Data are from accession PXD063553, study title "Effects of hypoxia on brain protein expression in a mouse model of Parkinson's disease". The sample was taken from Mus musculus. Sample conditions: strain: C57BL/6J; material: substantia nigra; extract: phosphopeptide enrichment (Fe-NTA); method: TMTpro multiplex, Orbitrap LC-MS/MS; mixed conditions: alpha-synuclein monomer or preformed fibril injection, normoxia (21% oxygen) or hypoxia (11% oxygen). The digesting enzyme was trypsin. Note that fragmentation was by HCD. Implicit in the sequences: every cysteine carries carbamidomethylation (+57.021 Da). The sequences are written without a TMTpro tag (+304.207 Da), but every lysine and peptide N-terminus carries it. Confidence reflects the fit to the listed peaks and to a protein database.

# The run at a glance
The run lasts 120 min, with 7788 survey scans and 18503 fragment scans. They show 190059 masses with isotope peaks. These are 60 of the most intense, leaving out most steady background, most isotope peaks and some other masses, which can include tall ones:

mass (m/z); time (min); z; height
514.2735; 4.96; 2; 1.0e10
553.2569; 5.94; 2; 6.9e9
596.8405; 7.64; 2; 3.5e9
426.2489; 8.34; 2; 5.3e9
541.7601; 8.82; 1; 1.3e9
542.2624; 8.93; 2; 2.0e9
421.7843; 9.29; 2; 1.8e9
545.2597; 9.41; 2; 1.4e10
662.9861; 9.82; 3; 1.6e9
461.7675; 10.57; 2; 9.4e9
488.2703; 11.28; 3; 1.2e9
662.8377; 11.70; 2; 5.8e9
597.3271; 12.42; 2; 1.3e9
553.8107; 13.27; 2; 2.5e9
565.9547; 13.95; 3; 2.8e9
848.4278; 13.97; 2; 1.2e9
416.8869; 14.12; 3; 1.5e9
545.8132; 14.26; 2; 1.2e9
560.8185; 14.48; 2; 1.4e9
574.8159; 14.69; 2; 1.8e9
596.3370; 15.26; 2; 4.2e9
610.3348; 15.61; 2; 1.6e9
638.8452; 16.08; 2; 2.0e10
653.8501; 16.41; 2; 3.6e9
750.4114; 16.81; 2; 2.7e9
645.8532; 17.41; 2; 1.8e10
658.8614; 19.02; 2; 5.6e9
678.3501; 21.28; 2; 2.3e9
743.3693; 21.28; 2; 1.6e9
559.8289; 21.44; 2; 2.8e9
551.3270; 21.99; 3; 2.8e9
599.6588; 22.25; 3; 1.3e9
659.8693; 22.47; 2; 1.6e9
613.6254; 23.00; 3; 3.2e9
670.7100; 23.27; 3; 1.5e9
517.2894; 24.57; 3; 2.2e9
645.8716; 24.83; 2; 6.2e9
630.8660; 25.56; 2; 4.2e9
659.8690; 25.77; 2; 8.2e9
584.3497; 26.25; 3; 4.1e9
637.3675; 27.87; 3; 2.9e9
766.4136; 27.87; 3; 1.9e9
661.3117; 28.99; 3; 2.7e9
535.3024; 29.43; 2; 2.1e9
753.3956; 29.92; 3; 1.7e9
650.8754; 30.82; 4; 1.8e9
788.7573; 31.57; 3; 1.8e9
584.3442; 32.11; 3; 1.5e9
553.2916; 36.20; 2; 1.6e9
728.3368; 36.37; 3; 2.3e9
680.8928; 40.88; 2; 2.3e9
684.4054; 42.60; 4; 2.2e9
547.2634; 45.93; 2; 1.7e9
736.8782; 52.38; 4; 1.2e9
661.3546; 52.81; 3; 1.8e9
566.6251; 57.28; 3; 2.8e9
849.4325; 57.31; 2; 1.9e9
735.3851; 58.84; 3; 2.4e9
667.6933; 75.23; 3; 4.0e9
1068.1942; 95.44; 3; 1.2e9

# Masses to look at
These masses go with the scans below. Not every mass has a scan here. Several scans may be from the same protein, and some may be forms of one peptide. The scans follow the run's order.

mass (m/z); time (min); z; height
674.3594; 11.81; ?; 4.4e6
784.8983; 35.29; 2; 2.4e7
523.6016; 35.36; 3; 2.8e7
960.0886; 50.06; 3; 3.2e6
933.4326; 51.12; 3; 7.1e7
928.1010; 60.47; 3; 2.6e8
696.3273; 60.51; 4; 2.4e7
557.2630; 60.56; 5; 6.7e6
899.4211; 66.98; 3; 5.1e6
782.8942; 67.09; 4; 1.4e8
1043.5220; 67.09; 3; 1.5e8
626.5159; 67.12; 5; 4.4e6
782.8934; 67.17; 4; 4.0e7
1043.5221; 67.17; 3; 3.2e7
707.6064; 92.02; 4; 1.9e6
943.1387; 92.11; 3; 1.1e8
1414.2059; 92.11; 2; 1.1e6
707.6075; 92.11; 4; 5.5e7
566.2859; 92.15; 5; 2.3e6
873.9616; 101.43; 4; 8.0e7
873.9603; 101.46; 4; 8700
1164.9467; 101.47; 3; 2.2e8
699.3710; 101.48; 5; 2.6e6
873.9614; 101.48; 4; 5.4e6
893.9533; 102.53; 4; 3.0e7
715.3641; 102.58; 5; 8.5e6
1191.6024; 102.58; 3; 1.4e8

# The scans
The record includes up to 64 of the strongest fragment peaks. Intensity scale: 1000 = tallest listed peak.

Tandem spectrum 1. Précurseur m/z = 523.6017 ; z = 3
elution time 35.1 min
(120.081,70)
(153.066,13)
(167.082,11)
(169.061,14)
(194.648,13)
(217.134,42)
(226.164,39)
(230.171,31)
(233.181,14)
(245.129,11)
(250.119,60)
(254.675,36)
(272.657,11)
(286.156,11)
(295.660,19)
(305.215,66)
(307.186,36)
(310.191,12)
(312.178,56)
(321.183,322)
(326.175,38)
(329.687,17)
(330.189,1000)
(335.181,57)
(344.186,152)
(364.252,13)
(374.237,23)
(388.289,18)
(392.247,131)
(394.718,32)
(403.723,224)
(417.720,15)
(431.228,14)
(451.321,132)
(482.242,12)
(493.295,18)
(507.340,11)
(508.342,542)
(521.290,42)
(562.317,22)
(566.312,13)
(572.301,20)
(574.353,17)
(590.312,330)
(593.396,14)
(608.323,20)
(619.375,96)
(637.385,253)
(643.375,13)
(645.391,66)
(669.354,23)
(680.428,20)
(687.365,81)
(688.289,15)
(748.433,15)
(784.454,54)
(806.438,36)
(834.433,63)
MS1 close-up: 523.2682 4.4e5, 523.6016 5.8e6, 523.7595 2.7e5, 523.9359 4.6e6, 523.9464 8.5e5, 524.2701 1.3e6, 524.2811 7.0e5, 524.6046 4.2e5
Identified fragments: 451.321: y1 +K, 226.164: y1²⁺, 508.342: y2 +G, 254.675: y2²⁺, 637.385: y3 +E, 784.454: y4 +F, 392.247: b1 +S, 521.290: b2 +E, 688.289: b3 +S[+79.9663], 619.375: y3-H2O, 310.191: y3-H2O²⁺, 590.312: b3-H3PO4, 687.365: b4-H3PO4, 834.433: b5-H3PO4, 364.252: a1, 493.295: a2, 217.134: int PF-CO, 245.129: int PF, 120.081: Imm-F, 305.215: whole tag
Rank 1: SES[+79.9663]PFEGK (0.99)
Source protein: Microtubule-associated protein 1B (Map1b, P14873)

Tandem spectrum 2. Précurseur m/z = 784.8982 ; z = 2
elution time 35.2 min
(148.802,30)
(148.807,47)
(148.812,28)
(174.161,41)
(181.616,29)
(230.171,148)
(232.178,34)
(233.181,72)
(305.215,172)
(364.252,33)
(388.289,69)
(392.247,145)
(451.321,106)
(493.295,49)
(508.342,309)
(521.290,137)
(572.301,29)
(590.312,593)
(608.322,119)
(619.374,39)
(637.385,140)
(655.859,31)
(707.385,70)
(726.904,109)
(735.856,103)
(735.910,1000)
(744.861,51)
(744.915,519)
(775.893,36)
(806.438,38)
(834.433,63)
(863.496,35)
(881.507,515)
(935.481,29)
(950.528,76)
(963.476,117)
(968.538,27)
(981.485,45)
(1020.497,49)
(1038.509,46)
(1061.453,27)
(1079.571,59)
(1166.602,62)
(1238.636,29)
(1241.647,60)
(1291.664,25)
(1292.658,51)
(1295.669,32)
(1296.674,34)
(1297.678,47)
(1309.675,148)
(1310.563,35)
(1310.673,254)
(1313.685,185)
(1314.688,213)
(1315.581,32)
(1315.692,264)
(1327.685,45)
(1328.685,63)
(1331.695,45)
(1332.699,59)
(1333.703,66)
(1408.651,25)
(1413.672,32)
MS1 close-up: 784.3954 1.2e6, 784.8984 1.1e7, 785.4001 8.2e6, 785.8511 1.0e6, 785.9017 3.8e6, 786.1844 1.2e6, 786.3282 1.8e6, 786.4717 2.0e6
Same neutral mass as scan 1, at another charge and at about the same time. Shared peaks include scan 1's b1, b2, y1, y2 and y3.
Identified fragments: 451.321: y1 +K, 508.342: y2 +G, 637.385: y3 +E, 881.507: y5 +PF, 392.247: b1 +S, 521.290: b2 +E, 1061.453: b6, 619.374: y3-H2O, 863.496: y5-H2O, 950.528: y6-H3PO4, 1079.571: y7-H3PO4, 590.312: b3-H3PO4, 834.433: b5-H3PO4, 963.476: b6-H3PO4, 1020.497: b7-H3PO4, 364.252: a1, 493.295: a2, 735.910: precursor-H3PO4²⁺, 775.893: precursor-H2O²⁺, 305.215: whole tag
Rank 1: SES[+79.9663]PFEGK (0.99)
Source protein: Microtubule-associated protein 1B (Map1b, P14873)

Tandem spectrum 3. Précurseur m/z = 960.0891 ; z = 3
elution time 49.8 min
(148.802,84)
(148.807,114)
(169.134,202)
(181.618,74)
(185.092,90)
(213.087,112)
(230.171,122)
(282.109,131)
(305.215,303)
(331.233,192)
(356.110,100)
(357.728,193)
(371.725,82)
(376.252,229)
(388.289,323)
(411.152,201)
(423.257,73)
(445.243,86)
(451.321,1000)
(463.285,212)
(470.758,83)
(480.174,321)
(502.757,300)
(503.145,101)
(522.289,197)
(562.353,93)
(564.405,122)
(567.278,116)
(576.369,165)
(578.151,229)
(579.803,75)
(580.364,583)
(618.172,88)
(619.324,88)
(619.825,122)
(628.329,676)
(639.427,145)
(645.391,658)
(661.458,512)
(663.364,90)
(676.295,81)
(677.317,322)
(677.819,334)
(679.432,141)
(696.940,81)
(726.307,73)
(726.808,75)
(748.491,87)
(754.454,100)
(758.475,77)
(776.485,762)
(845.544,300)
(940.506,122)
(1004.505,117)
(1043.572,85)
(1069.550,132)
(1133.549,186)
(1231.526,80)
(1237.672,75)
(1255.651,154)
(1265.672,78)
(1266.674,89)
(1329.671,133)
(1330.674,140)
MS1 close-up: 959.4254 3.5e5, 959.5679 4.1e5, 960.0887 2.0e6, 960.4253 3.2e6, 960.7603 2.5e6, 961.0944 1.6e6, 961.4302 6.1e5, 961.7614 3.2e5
Identified fragments: 451.321: y1 +K, 580.364: y2 +E, 679.432: y3 +V, 776.485: y4 +P, 726.307: y9²⁺, 376.252: b1 +A, 463.285: b2 +S, 576.369: b3 +L, 1231.526: b8, 562.353: y2-H2O, 758.475: y4-H2O, 423.257: y5-H3PO4²⁺, 677.317: y9-H3PO4²⁺, 645.391: b4-H3PO4, 1004.505: b7-H3PO4, 1133.549: b8-H3PO4, 1329.671: b10-H3PO4, 305.215: whole tag, 677.819: y9-H3PO4²⁺ 13C, 726.808: y9²⁺ 13C, 1330.674: b10-H3PO4 13C
Rank 1: ASLS[+79.9663]PM[+15.9949]DEPVPDS[+79.9663]ES[+79.9663]PVEK (0.99)
Source protein: Microtubule-associated protein 1B (Map1b, P14873)

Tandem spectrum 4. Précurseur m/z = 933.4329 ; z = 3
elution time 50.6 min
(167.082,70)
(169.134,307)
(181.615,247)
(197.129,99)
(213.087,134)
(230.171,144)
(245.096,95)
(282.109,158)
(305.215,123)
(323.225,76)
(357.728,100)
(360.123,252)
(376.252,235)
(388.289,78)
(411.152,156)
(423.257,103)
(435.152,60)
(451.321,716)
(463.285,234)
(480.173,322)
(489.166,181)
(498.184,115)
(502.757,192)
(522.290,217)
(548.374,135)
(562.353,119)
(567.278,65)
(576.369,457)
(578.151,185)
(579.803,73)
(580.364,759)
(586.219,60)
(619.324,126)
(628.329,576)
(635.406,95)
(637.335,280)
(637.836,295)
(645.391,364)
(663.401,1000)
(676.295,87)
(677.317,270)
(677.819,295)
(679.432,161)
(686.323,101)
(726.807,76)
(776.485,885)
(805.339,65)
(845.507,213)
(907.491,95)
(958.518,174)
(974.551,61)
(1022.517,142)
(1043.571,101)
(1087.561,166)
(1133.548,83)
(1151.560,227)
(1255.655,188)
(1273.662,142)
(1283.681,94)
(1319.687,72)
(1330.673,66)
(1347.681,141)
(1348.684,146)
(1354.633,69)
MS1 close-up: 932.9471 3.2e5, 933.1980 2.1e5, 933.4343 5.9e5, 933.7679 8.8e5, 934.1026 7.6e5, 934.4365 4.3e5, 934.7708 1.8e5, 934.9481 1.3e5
Against scan 3, this peptide measures about 79.97 Da lighter. The peaks in common include scan 3's b1, b2, b3, y1, y2, y3 and y4. Shifted by that mass: scan 3's b8 to 1151.560.
Identified fragments: 451.321: y1 +K, 580.364: y2 +E, 679.432: y3 +V, 776.485: y4 +P, 376.252: b1 +A, 463.285: b2 +S, 576.369: b3 +L, 663.401: b4 +S, 907.491: b6 +PM[+15.9949], 1022.517: b7 +D, 1151.560: b8 +E, 1347.681: b10 +PV, 562.353: y2-H2O, 845.507: y5-H3PO4, 423.257: y5-H3PO4²⁺, 974.551: y6-H3PO4, 677.317: y9-H3PO4²⁺, 645.391: b4-H2O, 958.518: b7-CH4SO, 1087.561: b8-CH4SO, 1133.548: b8-H2O, 1283.681: b10-CH4SO, 548.374: a3, 635.406: a4, 1319.687: a10, 169.134: int PV-CO, 197.129: int PV, 213.087: int PD, 245.096: int PM[+15.9949], 360.123: int PM[+15.9949]D, 489.166: int PM[+15.9949]DE, 586.219: int PM[+15.9949]DEP, 305.215: whole tag, 677.819: y9-H3PO4²⁺ 13C, 1348.684: b10 13C
Rank 1: ASLSPM[+15.9949]DEPVPDS[+79.9663]ES[+79.9663]PVEK (0.99)
Source protein: Microtubule-associated protein 1B (Map1b, P14873)

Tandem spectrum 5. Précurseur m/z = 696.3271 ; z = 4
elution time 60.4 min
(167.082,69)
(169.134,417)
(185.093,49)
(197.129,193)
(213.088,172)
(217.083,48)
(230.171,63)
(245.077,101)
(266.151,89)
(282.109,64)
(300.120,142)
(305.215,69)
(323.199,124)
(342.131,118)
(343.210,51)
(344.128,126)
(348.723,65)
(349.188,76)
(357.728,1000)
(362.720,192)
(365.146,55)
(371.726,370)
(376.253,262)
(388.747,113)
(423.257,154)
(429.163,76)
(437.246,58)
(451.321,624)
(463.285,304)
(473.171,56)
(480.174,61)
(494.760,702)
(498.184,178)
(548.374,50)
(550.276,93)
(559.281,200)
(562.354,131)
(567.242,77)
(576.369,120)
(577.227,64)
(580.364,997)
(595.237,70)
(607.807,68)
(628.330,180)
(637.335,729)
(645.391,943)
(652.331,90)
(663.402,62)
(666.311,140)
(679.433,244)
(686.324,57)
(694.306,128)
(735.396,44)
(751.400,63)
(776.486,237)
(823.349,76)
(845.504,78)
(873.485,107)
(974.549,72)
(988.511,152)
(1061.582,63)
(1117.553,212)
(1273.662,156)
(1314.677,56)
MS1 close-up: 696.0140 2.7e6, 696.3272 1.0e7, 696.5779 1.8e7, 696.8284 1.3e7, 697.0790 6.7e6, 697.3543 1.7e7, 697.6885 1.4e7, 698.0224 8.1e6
Against scan 4, this peptide measures about 16.00 Da lighter. The peaks in common include scan 4's b1, b2, b3, y1, y2, y3 and y4.
Identified fragments: 451.321: y1 +K, 580.364: y2 +E, 679.433: y3 +V, 776.486: y4 +P, 388.747: y4²⁺, 686.324: y9²⁺, 376.253: b1 +A, 463.285: b2 +S, 576.369: b3 +L, 562.354: y2-H2O, 845.504: y5-H3PO4, 423.257: y5-H3PO4²⁺, 974.549: y6-H3PO4, 1061.582: y7-H3PO4, 1273.662: y9-H3PO4, 637.335: y9-H3PO4²⁺, 735.396: y11-H3PO4²⁺, 645.391: b4-H3PO4, 873.485: b6-H3PO4, 988.511: b7-H3PO4, 1117.553: b8-H3PO4, 548.374: a3, 169.134: int PV-CO, 185.093: int PD-CO, 197.129: int PV, 213.088: int PD, 217.083: int SE, 245.077: int DE, 282.109: int PDS-H2O, 300.120: int PDS, 342.131: int DEP, 344.128: int PMD, 429.163: int PDSE, 473.171: int PMDE, 305.215: whole tag
Rank 1: ASLS[+79.9663]PMDEPVPDSES[+79.9663]PVEK (0.98)
Source protein: Microtubule-associated protein 1B (Map1b, P14873)

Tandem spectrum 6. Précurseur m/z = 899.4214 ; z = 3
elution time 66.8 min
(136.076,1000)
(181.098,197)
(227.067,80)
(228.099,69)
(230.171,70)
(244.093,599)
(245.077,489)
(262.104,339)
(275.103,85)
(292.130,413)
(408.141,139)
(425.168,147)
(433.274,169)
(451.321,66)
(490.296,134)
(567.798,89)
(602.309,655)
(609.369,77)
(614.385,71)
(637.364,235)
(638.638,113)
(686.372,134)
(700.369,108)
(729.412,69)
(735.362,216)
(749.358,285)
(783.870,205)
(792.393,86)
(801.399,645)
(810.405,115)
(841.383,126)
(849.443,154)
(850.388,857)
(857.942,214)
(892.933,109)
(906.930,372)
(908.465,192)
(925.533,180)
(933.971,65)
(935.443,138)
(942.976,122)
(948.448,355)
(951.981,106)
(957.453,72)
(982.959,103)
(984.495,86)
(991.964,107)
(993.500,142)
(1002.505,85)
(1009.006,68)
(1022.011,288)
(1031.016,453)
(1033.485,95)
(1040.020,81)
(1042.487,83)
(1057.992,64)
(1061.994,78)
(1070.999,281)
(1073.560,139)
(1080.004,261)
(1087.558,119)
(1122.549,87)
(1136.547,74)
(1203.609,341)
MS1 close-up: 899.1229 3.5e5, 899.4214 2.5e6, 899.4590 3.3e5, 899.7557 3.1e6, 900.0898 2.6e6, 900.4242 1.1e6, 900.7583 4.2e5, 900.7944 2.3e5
Identified fragments: 262.104: y2 +QD, 425.168: y3 +Y, 433.274: b1 +Q, 490.296: b2 +G, 637.364: b3 +F, 849.443: b5 +PD, 567.798: b7²⁺ +RE, 749.358: b10²⁺ +S[+79.9663]PV, 850.388: b12²⁺ +SD, 906.930: b13²⁺ +L, 957.453: b14²⁺ +T, 1080.004: b17²⁺ +STG, 1136.547: b18²⁺ +L, 244.093: y2-H2O, 245.077: y2-NH3, 408.141: y3-NH3, 1203.609: b8-H3PO4, 602.309: b8-H3PO4²⁺, 700.369: b10-H3PO4²⁺, 783.870: b11-H2O²⁺, 801.399: b12-H3PO4²⁺, 841.383: b12-H2O²⁺, 857.942: b13-H3PO4²⁺, 908.465: b14-H3PO4²⁺, 948.448: b14-H2O²⁺, 951.981: b15-H3PO4²⁺, 991.964: b15-H2O²⁺, 1002.505: b16-H3PO4²⁺, 1042.487: b16-H2O²⁺, 1031.016: b17-H3PO4²⁺, 1070.999: b17-H2O²⁺, 1087.558: b18-H3PO4²⁺, 609.369: a3, 292.130: int YQ, 136.076: Imm-Y
Rank 1: QGFPDRES[+79.9663]PVSDLTSTGLYQD (0.99)
Source protein: Microtubule-associated protein 1B (Map1b, P14873)

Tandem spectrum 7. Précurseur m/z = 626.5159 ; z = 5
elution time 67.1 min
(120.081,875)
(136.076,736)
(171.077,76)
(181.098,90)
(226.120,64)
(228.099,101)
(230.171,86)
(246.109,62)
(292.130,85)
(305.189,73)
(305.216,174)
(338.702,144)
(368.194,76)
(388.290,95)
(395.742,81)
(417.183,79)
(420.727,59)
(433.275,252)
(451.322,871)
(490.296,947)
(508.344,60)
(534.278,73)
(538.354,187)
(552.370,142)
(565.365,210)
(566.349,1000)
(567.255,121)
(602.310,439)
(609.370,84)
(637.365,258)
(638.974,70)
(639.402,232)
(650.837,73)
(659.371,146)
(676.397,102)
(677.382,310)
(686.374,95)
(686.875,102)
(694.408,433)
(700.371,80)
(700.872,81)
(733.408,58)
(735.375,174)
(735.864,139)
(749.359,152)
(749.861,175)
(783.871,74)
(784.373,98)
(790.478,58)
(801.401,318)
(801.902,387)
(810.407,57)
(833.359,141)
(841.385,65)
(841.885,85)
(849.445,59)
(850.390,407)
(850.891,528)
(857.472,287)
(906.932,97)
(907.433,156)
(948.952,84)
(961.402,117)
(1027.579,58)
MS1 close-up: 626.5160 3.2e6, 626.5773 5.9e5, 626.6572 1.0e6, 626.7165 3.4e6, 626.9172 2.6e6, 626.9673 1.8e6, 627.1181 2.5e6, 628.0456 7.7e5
Compared with scan 6, this peptide measures about 432.30 Da heavier. Recurring here: scan 6's b1, b2, b3, b5, b10²⁺, b12²⁺ and b13²⁺. Moved by the same mass: scan 6's y2 to 694.408 (y3 here), y3 to 857.472 (y4 here).
Identified fragments: 451.322: y1 +K, 566.349: y2 +D, 694.408: y3 +Q, 857.472: y4 +Y, 1027.579: y6 +GL, 433.275: b1 +Q, 490.296: b2 +G, 637.365: b3 +F, 849.445: b5 +PD, 749.359: b10²⁺, 850.390: b12²⁺ +SD, 906.932: b13²⁺ +L, 676.397: y3-H2O, 677.382: y3-NH3, 338.702: y3-H2O²⁺, 420.727: y4-NH3²⁺, 602.310: b8-H3PO4²⁺, 650.837: b9-H3PO4²⁺, 700.371: b10-H3PO4²⁺, 783.871: b11-H2O²⁺, 801.401: b12-H3PO4²⁺, 841.385: b12-H2O²⁺, 609.370: a3, 228.099: int STG-H2O, 246.109: int STG, 292.130: int YQ, 120.081: Imm-F, 136.076: Imm-Y, 305.216: whole tag, 700.872: b10-H3PO4²⁺ 13C, 749.861: b10²⁺ 13C, 784.373: b11-H2O²⁺ 13C, 801.902: b12-H3PO4²⁺ 13C, 841.885: b12-H2O²⁺ 13C, 850.891: b12²⁺ 13C, 907.433: b13²⁺ 13C
Rank 1: QGFPDRES[+79.9663]PVSDLTSTGLYQDK (0.99)
Source protein: Microtubule-associated protein 1B (Map1b, P14873)

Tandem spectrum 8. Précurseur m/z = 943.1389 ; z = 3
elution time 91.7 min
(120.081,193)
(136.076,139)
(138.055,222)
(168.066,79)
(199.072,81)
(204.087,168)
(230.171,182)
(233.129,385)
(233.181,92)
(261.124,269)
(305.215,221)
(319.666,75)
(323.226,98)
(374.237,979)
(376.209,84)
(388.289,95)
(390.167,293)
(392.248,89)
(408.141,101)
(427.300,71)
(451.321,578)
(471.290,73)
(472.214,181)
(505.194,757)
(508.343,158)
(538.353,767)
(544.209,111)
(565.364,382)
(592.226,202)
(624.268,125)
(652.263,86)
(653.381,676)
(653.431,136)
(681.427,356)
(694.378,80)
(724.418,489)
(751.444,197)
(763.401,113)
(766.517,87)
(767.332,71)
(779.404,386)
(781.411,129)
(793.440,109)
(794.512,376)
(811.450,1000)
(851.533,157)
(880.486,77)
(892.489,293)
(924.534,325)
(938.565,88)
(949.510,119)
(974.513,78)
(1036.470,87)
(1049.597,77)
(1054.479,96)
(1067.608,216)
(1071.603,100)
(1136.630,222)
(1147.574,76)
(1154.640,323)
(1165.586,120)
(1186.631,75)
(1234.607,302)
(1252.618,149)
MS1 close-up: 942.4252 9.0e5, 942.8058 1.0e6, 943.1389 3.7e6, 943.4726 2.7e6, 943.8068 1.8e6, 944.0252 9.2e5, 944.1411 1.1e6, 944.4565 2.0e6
Identified fragments: 451.321: y1 +K, 538.353: y2 +S, 653.381: y3 +D, 724.418: y4 +A, 811.450: y5 +S, 924.534: y6 +L, 1071.603: y7 +F, 1186.631: y8 +D, 472.214: b1 +S[+79.9663], 779.404: b4 +PPL, 892.489: b5 +L, 949.510: b6 +G, 1165.586: b8 +SE, 1252.618: b9 +S, 793.440: y5-H2O, 471.290: b2-H3PO4, 681.427: b4-H3PO4, 794.512: b5-H3PO4, 851.533: b6-H3PO4, 938.565: b7-H3PO4, 1067.608: b8-H3PO4, 1147.574: b8-H2O, 1154.640: b9-H3PO4, 1234.607: b9-H2O, 233.129: int PY-CO, 261.124: int PY, 390.167: int PYE, 408.141: int YED, 505.194: int PYED, 652.263: int PYEDF, 120.081: Imm-F, 136.076: Imm-Y, 305.215: whole tag
Rank 1: S[+79.9663]PPLLGSESPYEDFLSADSK (0.99)
Source protein: Microtubule-associated protein 1B (Map1b, P14873)

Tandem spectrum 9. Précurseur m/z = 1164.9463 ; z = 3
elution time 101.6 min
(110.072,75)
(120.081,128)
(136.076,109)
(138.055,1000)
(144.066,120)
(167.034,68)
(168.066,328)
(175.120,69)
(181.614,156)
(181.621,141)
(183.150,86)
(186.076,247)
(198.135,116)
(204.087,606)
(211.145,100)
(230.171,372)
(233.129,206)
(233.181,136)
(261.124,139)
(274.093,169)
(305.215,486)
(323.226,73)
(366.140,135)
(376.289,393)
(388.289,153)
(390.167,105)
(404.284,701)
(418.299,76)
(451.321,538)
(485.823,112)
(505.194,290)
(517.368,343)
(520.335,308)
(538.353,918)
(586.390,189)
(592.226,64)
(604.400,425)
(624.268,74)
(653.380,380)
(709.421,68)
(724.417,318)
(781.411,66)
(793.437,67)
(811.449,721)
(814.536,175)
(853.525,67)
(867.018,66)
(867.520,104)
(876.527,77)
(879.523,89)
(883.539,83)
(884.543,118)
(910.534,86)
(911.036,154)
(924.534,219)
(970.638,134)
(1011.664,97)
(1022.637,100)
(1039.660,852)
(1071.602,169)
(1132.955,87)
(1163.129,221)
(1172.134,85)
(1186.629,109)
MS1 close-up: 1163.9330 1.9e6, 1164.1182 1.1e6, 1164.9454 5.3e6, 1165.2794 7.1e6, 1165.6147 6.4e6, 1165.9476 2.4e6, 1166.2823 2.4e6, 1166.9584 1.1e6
Relative to scan 8, this peptide measures about 665.42 Da heavier. Shared peaks include scan 8's y1, y2, y3, y4, y5, y6, y7 and y8.
Identified fragments: 451.321: y1 +K, 538.353: y2 +S, 653.380: y3 +D, 724.417: y4 +A, 811.449: y5 +S, 924.534: y6 +L, 1071.602: y7 +F, 1186.629: y8 +D, 404.284: b1 +V, 517.368: b2 +L, 604.400: b3 +S, 814.536: b5 +PL, 970.638: b6 +R, 485.823: b6²⁺, 793.437: y5-H2O, 586.390: b3-H2O, 1039.660: b7-H3PO4, 867.018: b14-H3PO4²⁺, 910.534: b15-H3PO4²⁺, 376.289: a1, 183.150: int PL-CO, 211.145: int PL, 233.129: int PY-CO, 261.124: int PY, 390.167: int PYE, 505.194: int PYED, 120.081: Imm-F, 136.076: Imm-Y, 305.215: whole tag, 867.520: b14-H3PO4²⁺ 13C, 911.036: b15-H3PO4²⁺ 13C
Rank 1: VLSPLRS[+79.9663]PPLLGSESPYEDFLSADSK (0.95)
Source protein: Microtubule-associated protein 1B (Map1b, P14873)

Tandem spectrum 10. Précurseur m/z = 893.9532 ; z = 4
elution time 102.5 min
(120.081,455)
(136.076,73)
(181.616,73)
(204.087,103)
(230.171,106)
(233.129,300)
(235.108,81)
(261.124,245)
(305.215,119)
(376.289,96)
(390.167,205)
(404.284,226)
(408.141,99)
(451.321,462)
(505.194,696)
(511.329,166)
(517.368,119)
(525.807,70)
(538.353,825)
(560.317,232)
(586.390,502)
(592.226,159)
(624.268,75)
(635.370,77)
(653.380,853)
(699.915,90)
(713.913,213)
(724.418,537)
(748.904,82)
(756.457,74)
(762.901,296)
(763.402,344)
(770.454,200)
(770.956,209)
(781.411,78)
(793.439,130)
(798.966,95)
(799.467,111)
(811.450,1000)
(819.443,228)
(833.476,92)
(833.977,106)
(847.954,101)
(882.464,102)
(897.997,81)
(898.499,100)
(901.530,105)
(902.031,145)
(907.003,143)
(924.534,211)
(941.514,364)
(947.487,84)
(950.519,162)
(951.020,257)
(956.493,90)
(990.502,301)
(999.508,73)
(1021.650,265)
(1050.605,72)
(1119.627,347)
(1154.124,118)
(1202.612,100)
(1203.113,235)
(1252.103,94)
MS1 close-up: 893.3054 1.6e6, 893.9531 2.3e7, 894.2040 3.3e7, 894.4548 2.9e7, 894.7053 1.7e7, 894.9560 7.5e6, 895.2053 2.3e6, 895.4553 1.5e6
Relative to scan 9, this peptide measures about 79.97 Da heavier. Shared peaks include that scan's b1, b2, y1, y2, y3, y4, y5 and y6. Shifted by that mass, divided by the ion's charge: that scan's b6 to 1050.605, b6²⁺ to 525.807.
Identified fragments: 451.321: y1 +K, 538.353: y2 +S, 653.380: y3 +D, 724.418: y4 +A, 811.450: y5 +S, 924.534: y6 +L, 404.284: b1 +V, 517.368: b2 +L, 1050.605: b6, 525.807: b6²⁺, 762.901: b10²⁺, 819.443: b11²⁺ +L, 847.954: b12²⁺ +G, 999.508: b15²⁺ +SES, 635.370: y3-H2O, 793.439: y5-H2O, 586.390: b3-H3PO4, 763.402: b4-H2O, 1119.627: b7-H3PO4, 560.317: b7-H3PO4²⁺, 713.913: b10-H3PO4²⁺, 770.454: b11-H3PO4²⁺, 798.966: b12-H3PO4²⁺, 882.464: b13-H2O²⁺, 907.003: b14-H3PO4²⁺, 950.519: b15-H3PO4²⁺, 990.502: b15-H2O²⁺, 1202.612: b19-H3PO4²⁺, 376.289: a1, 233.129: int PY-CO, 261.124: int PY, 390.167: int PYE, 408.141: int YED, 505.194: int PYED, 120.081: Imm-F, 136.076: Imm-Y, 305.215: whole tag, 770.956: b11-H3PO4²⁺ 13C, 799.467: b12-H3PO4²⁺ 13C, 951.020: b15-H3PO4²⁺ 13C, 1203.113: b19-H3PO4²⁺ 13C
Rank 1: VLS[+79.9663]PLRS[+79.9663]PPLLGSESPYEDFLSADSK (0.99)
Source protein: Microtubule-associated protein 1B (Map1b, P14873)

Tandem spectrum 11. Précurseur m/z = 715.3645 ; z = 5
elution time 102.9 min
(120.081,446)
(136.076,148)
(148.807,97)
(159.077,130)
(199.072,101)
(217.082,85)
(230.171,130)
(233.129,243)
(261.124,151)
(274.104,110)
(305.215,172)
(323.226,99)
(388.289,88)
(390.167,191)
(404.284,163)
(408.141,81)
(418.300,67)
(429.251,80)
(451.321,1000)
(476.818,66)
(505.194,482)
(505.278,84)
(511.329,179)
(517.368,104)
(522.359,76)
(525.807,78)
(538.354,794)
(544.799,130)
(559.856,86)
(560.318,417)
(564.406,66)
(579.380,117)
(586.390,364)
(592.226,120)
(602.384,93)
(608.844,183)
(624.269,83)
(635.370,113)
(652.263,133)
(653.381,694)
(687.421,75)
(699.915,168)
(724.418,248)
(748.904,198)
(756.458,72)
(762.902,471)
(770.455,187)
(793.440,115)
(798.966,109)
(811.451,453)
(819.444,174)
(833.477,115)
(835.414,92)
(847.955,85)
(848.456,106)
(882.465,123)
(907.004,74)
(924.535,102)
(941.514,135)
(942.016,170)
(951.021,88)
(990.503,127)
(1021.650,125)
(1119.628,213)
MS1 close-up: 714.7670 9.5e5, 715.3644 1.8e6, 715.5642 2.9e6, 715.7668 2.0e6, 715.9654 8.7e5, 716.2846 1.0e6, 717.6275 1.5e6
Same neutral mass as scan 10, in a different charge state and at about the same time. Shared peaks include scan 10's b11²⁺, b12²⁺, y1, y2, y3, y4, y5 and y6.
Identified fragments: 451.321: y1 +K, 538.354: y2 +S, 653.381: y3 +D, 724.418: y4 +A, 811.451: y5 +S, 924.535: y6 +L, 404.284: b1 +V, 517.368: b2 +L, 525.807: b6²⁺, 762.902: b10²⁺, 819.444: b11²⁺ +L, 847.955: b12²⁺ +G, 635.370: y3-H2O, 793.440: y5-H2O, 586.390: b3-H3PO4, 476.818: b6-H3PO4²⁺, 1119.628: b7-H3PO4, 560.318: b7-H3PO4²⁺, 608.844: b8-H3PO4²⁺, 770.455: b11-H3PO4²⁺, 798.966: b12-H3PO4²⁺, 882.465: b13-H2O²⁺, 907.004: b14-H3PO4²⁺, 990.503: b15-H2O²⁺, 159.077: int SA, 199.072: int SE-H2O, 217.082: int SE, 233.129: int PY-CO, 261.124: int PY, 274.104: int GSE, 390.167: int PYE, 408.141: int YED, 505.194: int PYED, 652.263: int PYEDF, 120.081: Imm-F, 136.076: Imm-Y, 305.215: whole tag, 848.456: b12²⁺ 13C
Rank 1: VLS[+79.9663]PLRS[+79.9663]PPLLGSESPYEDFLSADSK (0.99)
Source protein: Microtubule-associated protein 1B (Map1b, P14873)

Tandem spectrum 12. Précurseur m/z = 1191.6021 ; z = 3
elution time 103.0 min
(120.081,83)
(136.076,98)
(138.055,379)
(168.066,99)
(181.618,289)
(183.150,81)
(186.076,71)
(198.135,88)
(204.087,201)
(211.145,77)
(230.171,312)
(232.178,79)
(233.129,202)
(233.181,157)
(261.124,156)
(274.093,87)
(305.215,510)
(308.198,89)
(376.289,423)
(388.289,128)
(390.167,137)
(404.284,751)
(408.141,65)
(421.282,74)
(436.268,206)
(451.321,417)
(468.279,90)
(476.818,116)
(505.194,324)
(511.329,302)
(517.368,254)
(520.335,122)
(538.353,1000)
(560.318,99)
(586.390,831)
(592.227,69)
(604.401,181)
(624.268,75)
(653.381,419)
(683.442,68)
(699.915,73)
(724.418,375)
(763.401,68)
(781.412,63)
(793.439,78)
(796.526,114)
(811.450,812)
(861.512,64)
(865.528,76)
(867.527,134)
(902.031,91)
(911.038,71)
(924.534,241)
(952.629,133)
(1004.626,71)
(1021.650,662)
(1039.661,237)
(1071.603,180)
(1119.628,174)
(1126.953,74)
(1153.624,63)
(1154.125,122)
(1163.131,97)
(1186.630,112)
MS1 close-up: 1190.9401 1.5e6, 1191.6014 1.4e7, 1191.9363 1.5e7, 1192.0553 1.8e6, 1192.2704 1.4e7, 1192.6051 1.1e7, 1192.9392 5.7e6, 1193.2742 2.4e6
The same neutral mass as scan 10, in a different charge state and at about the same time. A modification may sit on another residue here, which would move the fragments between the two sites. The peaks in common include that scan's b1, b2, y1, y2, y3, y4, y5 and y6.
Identified fragments: 451.321: y1 +K, 538.353: y2 +S, 653.381: y3 +D, 724.418: y4 +A, 811.450: y5 +S, 924.534: y6 +L, 1071.603: y7 +F, 1186.630: y8 +D, 404.284: b1 +V, 517.368: b2 +L, 793.439: y5-H2O, 586.390: b3-H3PO4, 683.442: b4-H3PO4, 796.526: b5-H3PO4, 952.629: b6-H3PO4, 476.818: b6-H3PO4²⁺, 1039.661: b7-H3PO4, 1119.628: b7-H2O, 560.318: b7-H2O²⁺, 376.289: a1, 183.150: int PL-CO, 211.145: int PL, 233.129: int PY-CO, 261.124: int PY, 308.198: int PPL, 390.167: int PYE, 408.141: int YED, 421.282: int PPLL, 468.279: int PLLGS, 505.194: int PYED, 120.081: Imm-F, 136.076: Imm-Y, 305.215: whole tag
Rank 1: VLS[+79.9663]PLRSPPLLGSES[+79.9663]PYEDFLSADSK (0.65); alternatively VLS[+79.9663]PLRSPPLLGS[+79.9663]ESPYEDFLSADSK (0.10); alternatively VLS[+79.9663]PLRS[+79.9663]PPLLGSESPYEDFLSADSK (0.10)
The site of the modification is ambiguous.
Source protein: Microtubule-associated protein 1B (Map1b, P14873)

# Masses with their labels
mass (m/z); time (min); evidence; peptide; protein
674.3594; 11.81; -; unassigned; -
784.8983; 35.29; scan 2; SES[+79.9663]PFEGK; Map1b
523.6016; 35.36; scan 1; SES[+79.9663]PFEGK; Map1b
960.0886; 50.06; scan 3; ASLS[+79.9663]PM[+15.9949]DEPVPDS[+79.9663]ES[+79.9663]PVEK; Map1b
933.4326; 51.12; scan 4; ASLSPM[+15.9949]DEPVPDS[+79.9663]ES[+79.9663]PVEK; Map1b
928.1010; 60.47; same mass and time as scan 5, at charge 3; ASLS[+79.9663]PMDEPVPDSES[+79.9663]PVEK; Map1b
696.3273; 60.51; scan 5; ASLS[+79.9663]PMDEPVPDSES[+79.9663]PVEK; Map1b
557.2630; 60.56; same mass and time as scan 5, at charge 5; ASLS[+79.9663]PMDEPVPDSES[+79.9663]PVEK; Map1b
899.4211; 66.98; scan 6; QGFPDRES[+79.9663]PVSDLTSTGLYQD; Map1b
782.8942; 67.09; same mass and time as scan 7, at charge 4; QGFPDRES[+79.9663]PVSDLTSTGLYQDK; Map1b
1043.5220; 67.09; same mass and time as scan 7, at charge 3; QGFPDRES[+79.9663]PVSDLTSTGLYQDK; Map1b
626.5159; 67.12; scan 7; QGFPDRES[+79.9663]PVSDLTSTGLYQDK; Map1b
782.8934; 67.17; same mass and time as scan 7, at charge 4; QGFPDRES[+79.9663]PVSDLTSTGLYQDK; Map1b
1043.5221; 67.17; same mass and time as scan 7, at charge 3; QGFPDRES[+79.9663]PVSDLTSTGLYQDK; Map1b
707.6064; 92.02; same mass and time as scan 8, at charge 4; S[+79.9663]PPLLGSESPYEDFLSADSK; Map1b
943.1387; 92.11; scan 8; S[+79.9663]PPLLGSESPYEDFLSADSK; Map1b
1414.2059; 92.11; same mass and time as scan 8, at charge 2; S[+79.9663]PPLLGSESPYEDFLSADSK; Map1b
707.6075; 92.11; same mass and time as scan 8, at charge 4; S[+79.9663]PPLLGSESPYEDFLSADSK; Map1b
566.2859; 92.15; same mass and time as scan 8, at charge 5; S[+79.9663]PPLLGSESPYEDFLSADSK; Map1b
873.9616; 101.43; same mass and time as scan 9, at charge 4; VLSPLRS[+79.9663]PPLLGSESPYEDFLSADSK; Map1b
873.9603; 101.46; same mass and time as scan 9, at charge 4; VLSPLRS[+79.9663]PPLLGSESPYEDFLSADSK; Map1b
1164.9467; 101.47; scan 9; VLSPLRS[+79.9663]PPLLGSESPYEDFLSADSK; Map1b
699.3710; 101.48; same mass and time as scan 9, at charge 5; VLSPLRS[+79.9663]PPLLGSESPYEDFLSADSK; Map1b
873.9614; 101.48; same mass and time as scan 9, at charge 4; VLSPLRS[+79.9663]PPLLGSESPYEDFLSADSK; Map1b
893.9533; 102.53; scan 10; VLS[+79.9663]PLRS[+79.9663]PPLLGSESPYEDFLSADSK; Map1b
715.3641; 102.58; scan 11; VLS[+79.9663]PLRS[+79.9663]PPLLGSESPYEDFLSADSK; Map1b
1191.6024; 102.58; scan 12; VLS[+79.9663]PLRSPPLLGSES[+79.9663]PYEDFLSADSK (site uncertain); Map1b

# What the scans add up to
- Scans 1, 2, 3, 4, 5, 6, 7, 8, 9, 10, 11 and 12: 6 peptides of Microtubule-associated protein 1B (Map1b, P14873). These scans cover residues 1370-1414, 1420-1427 and 1431-1452 of its 2464 residues.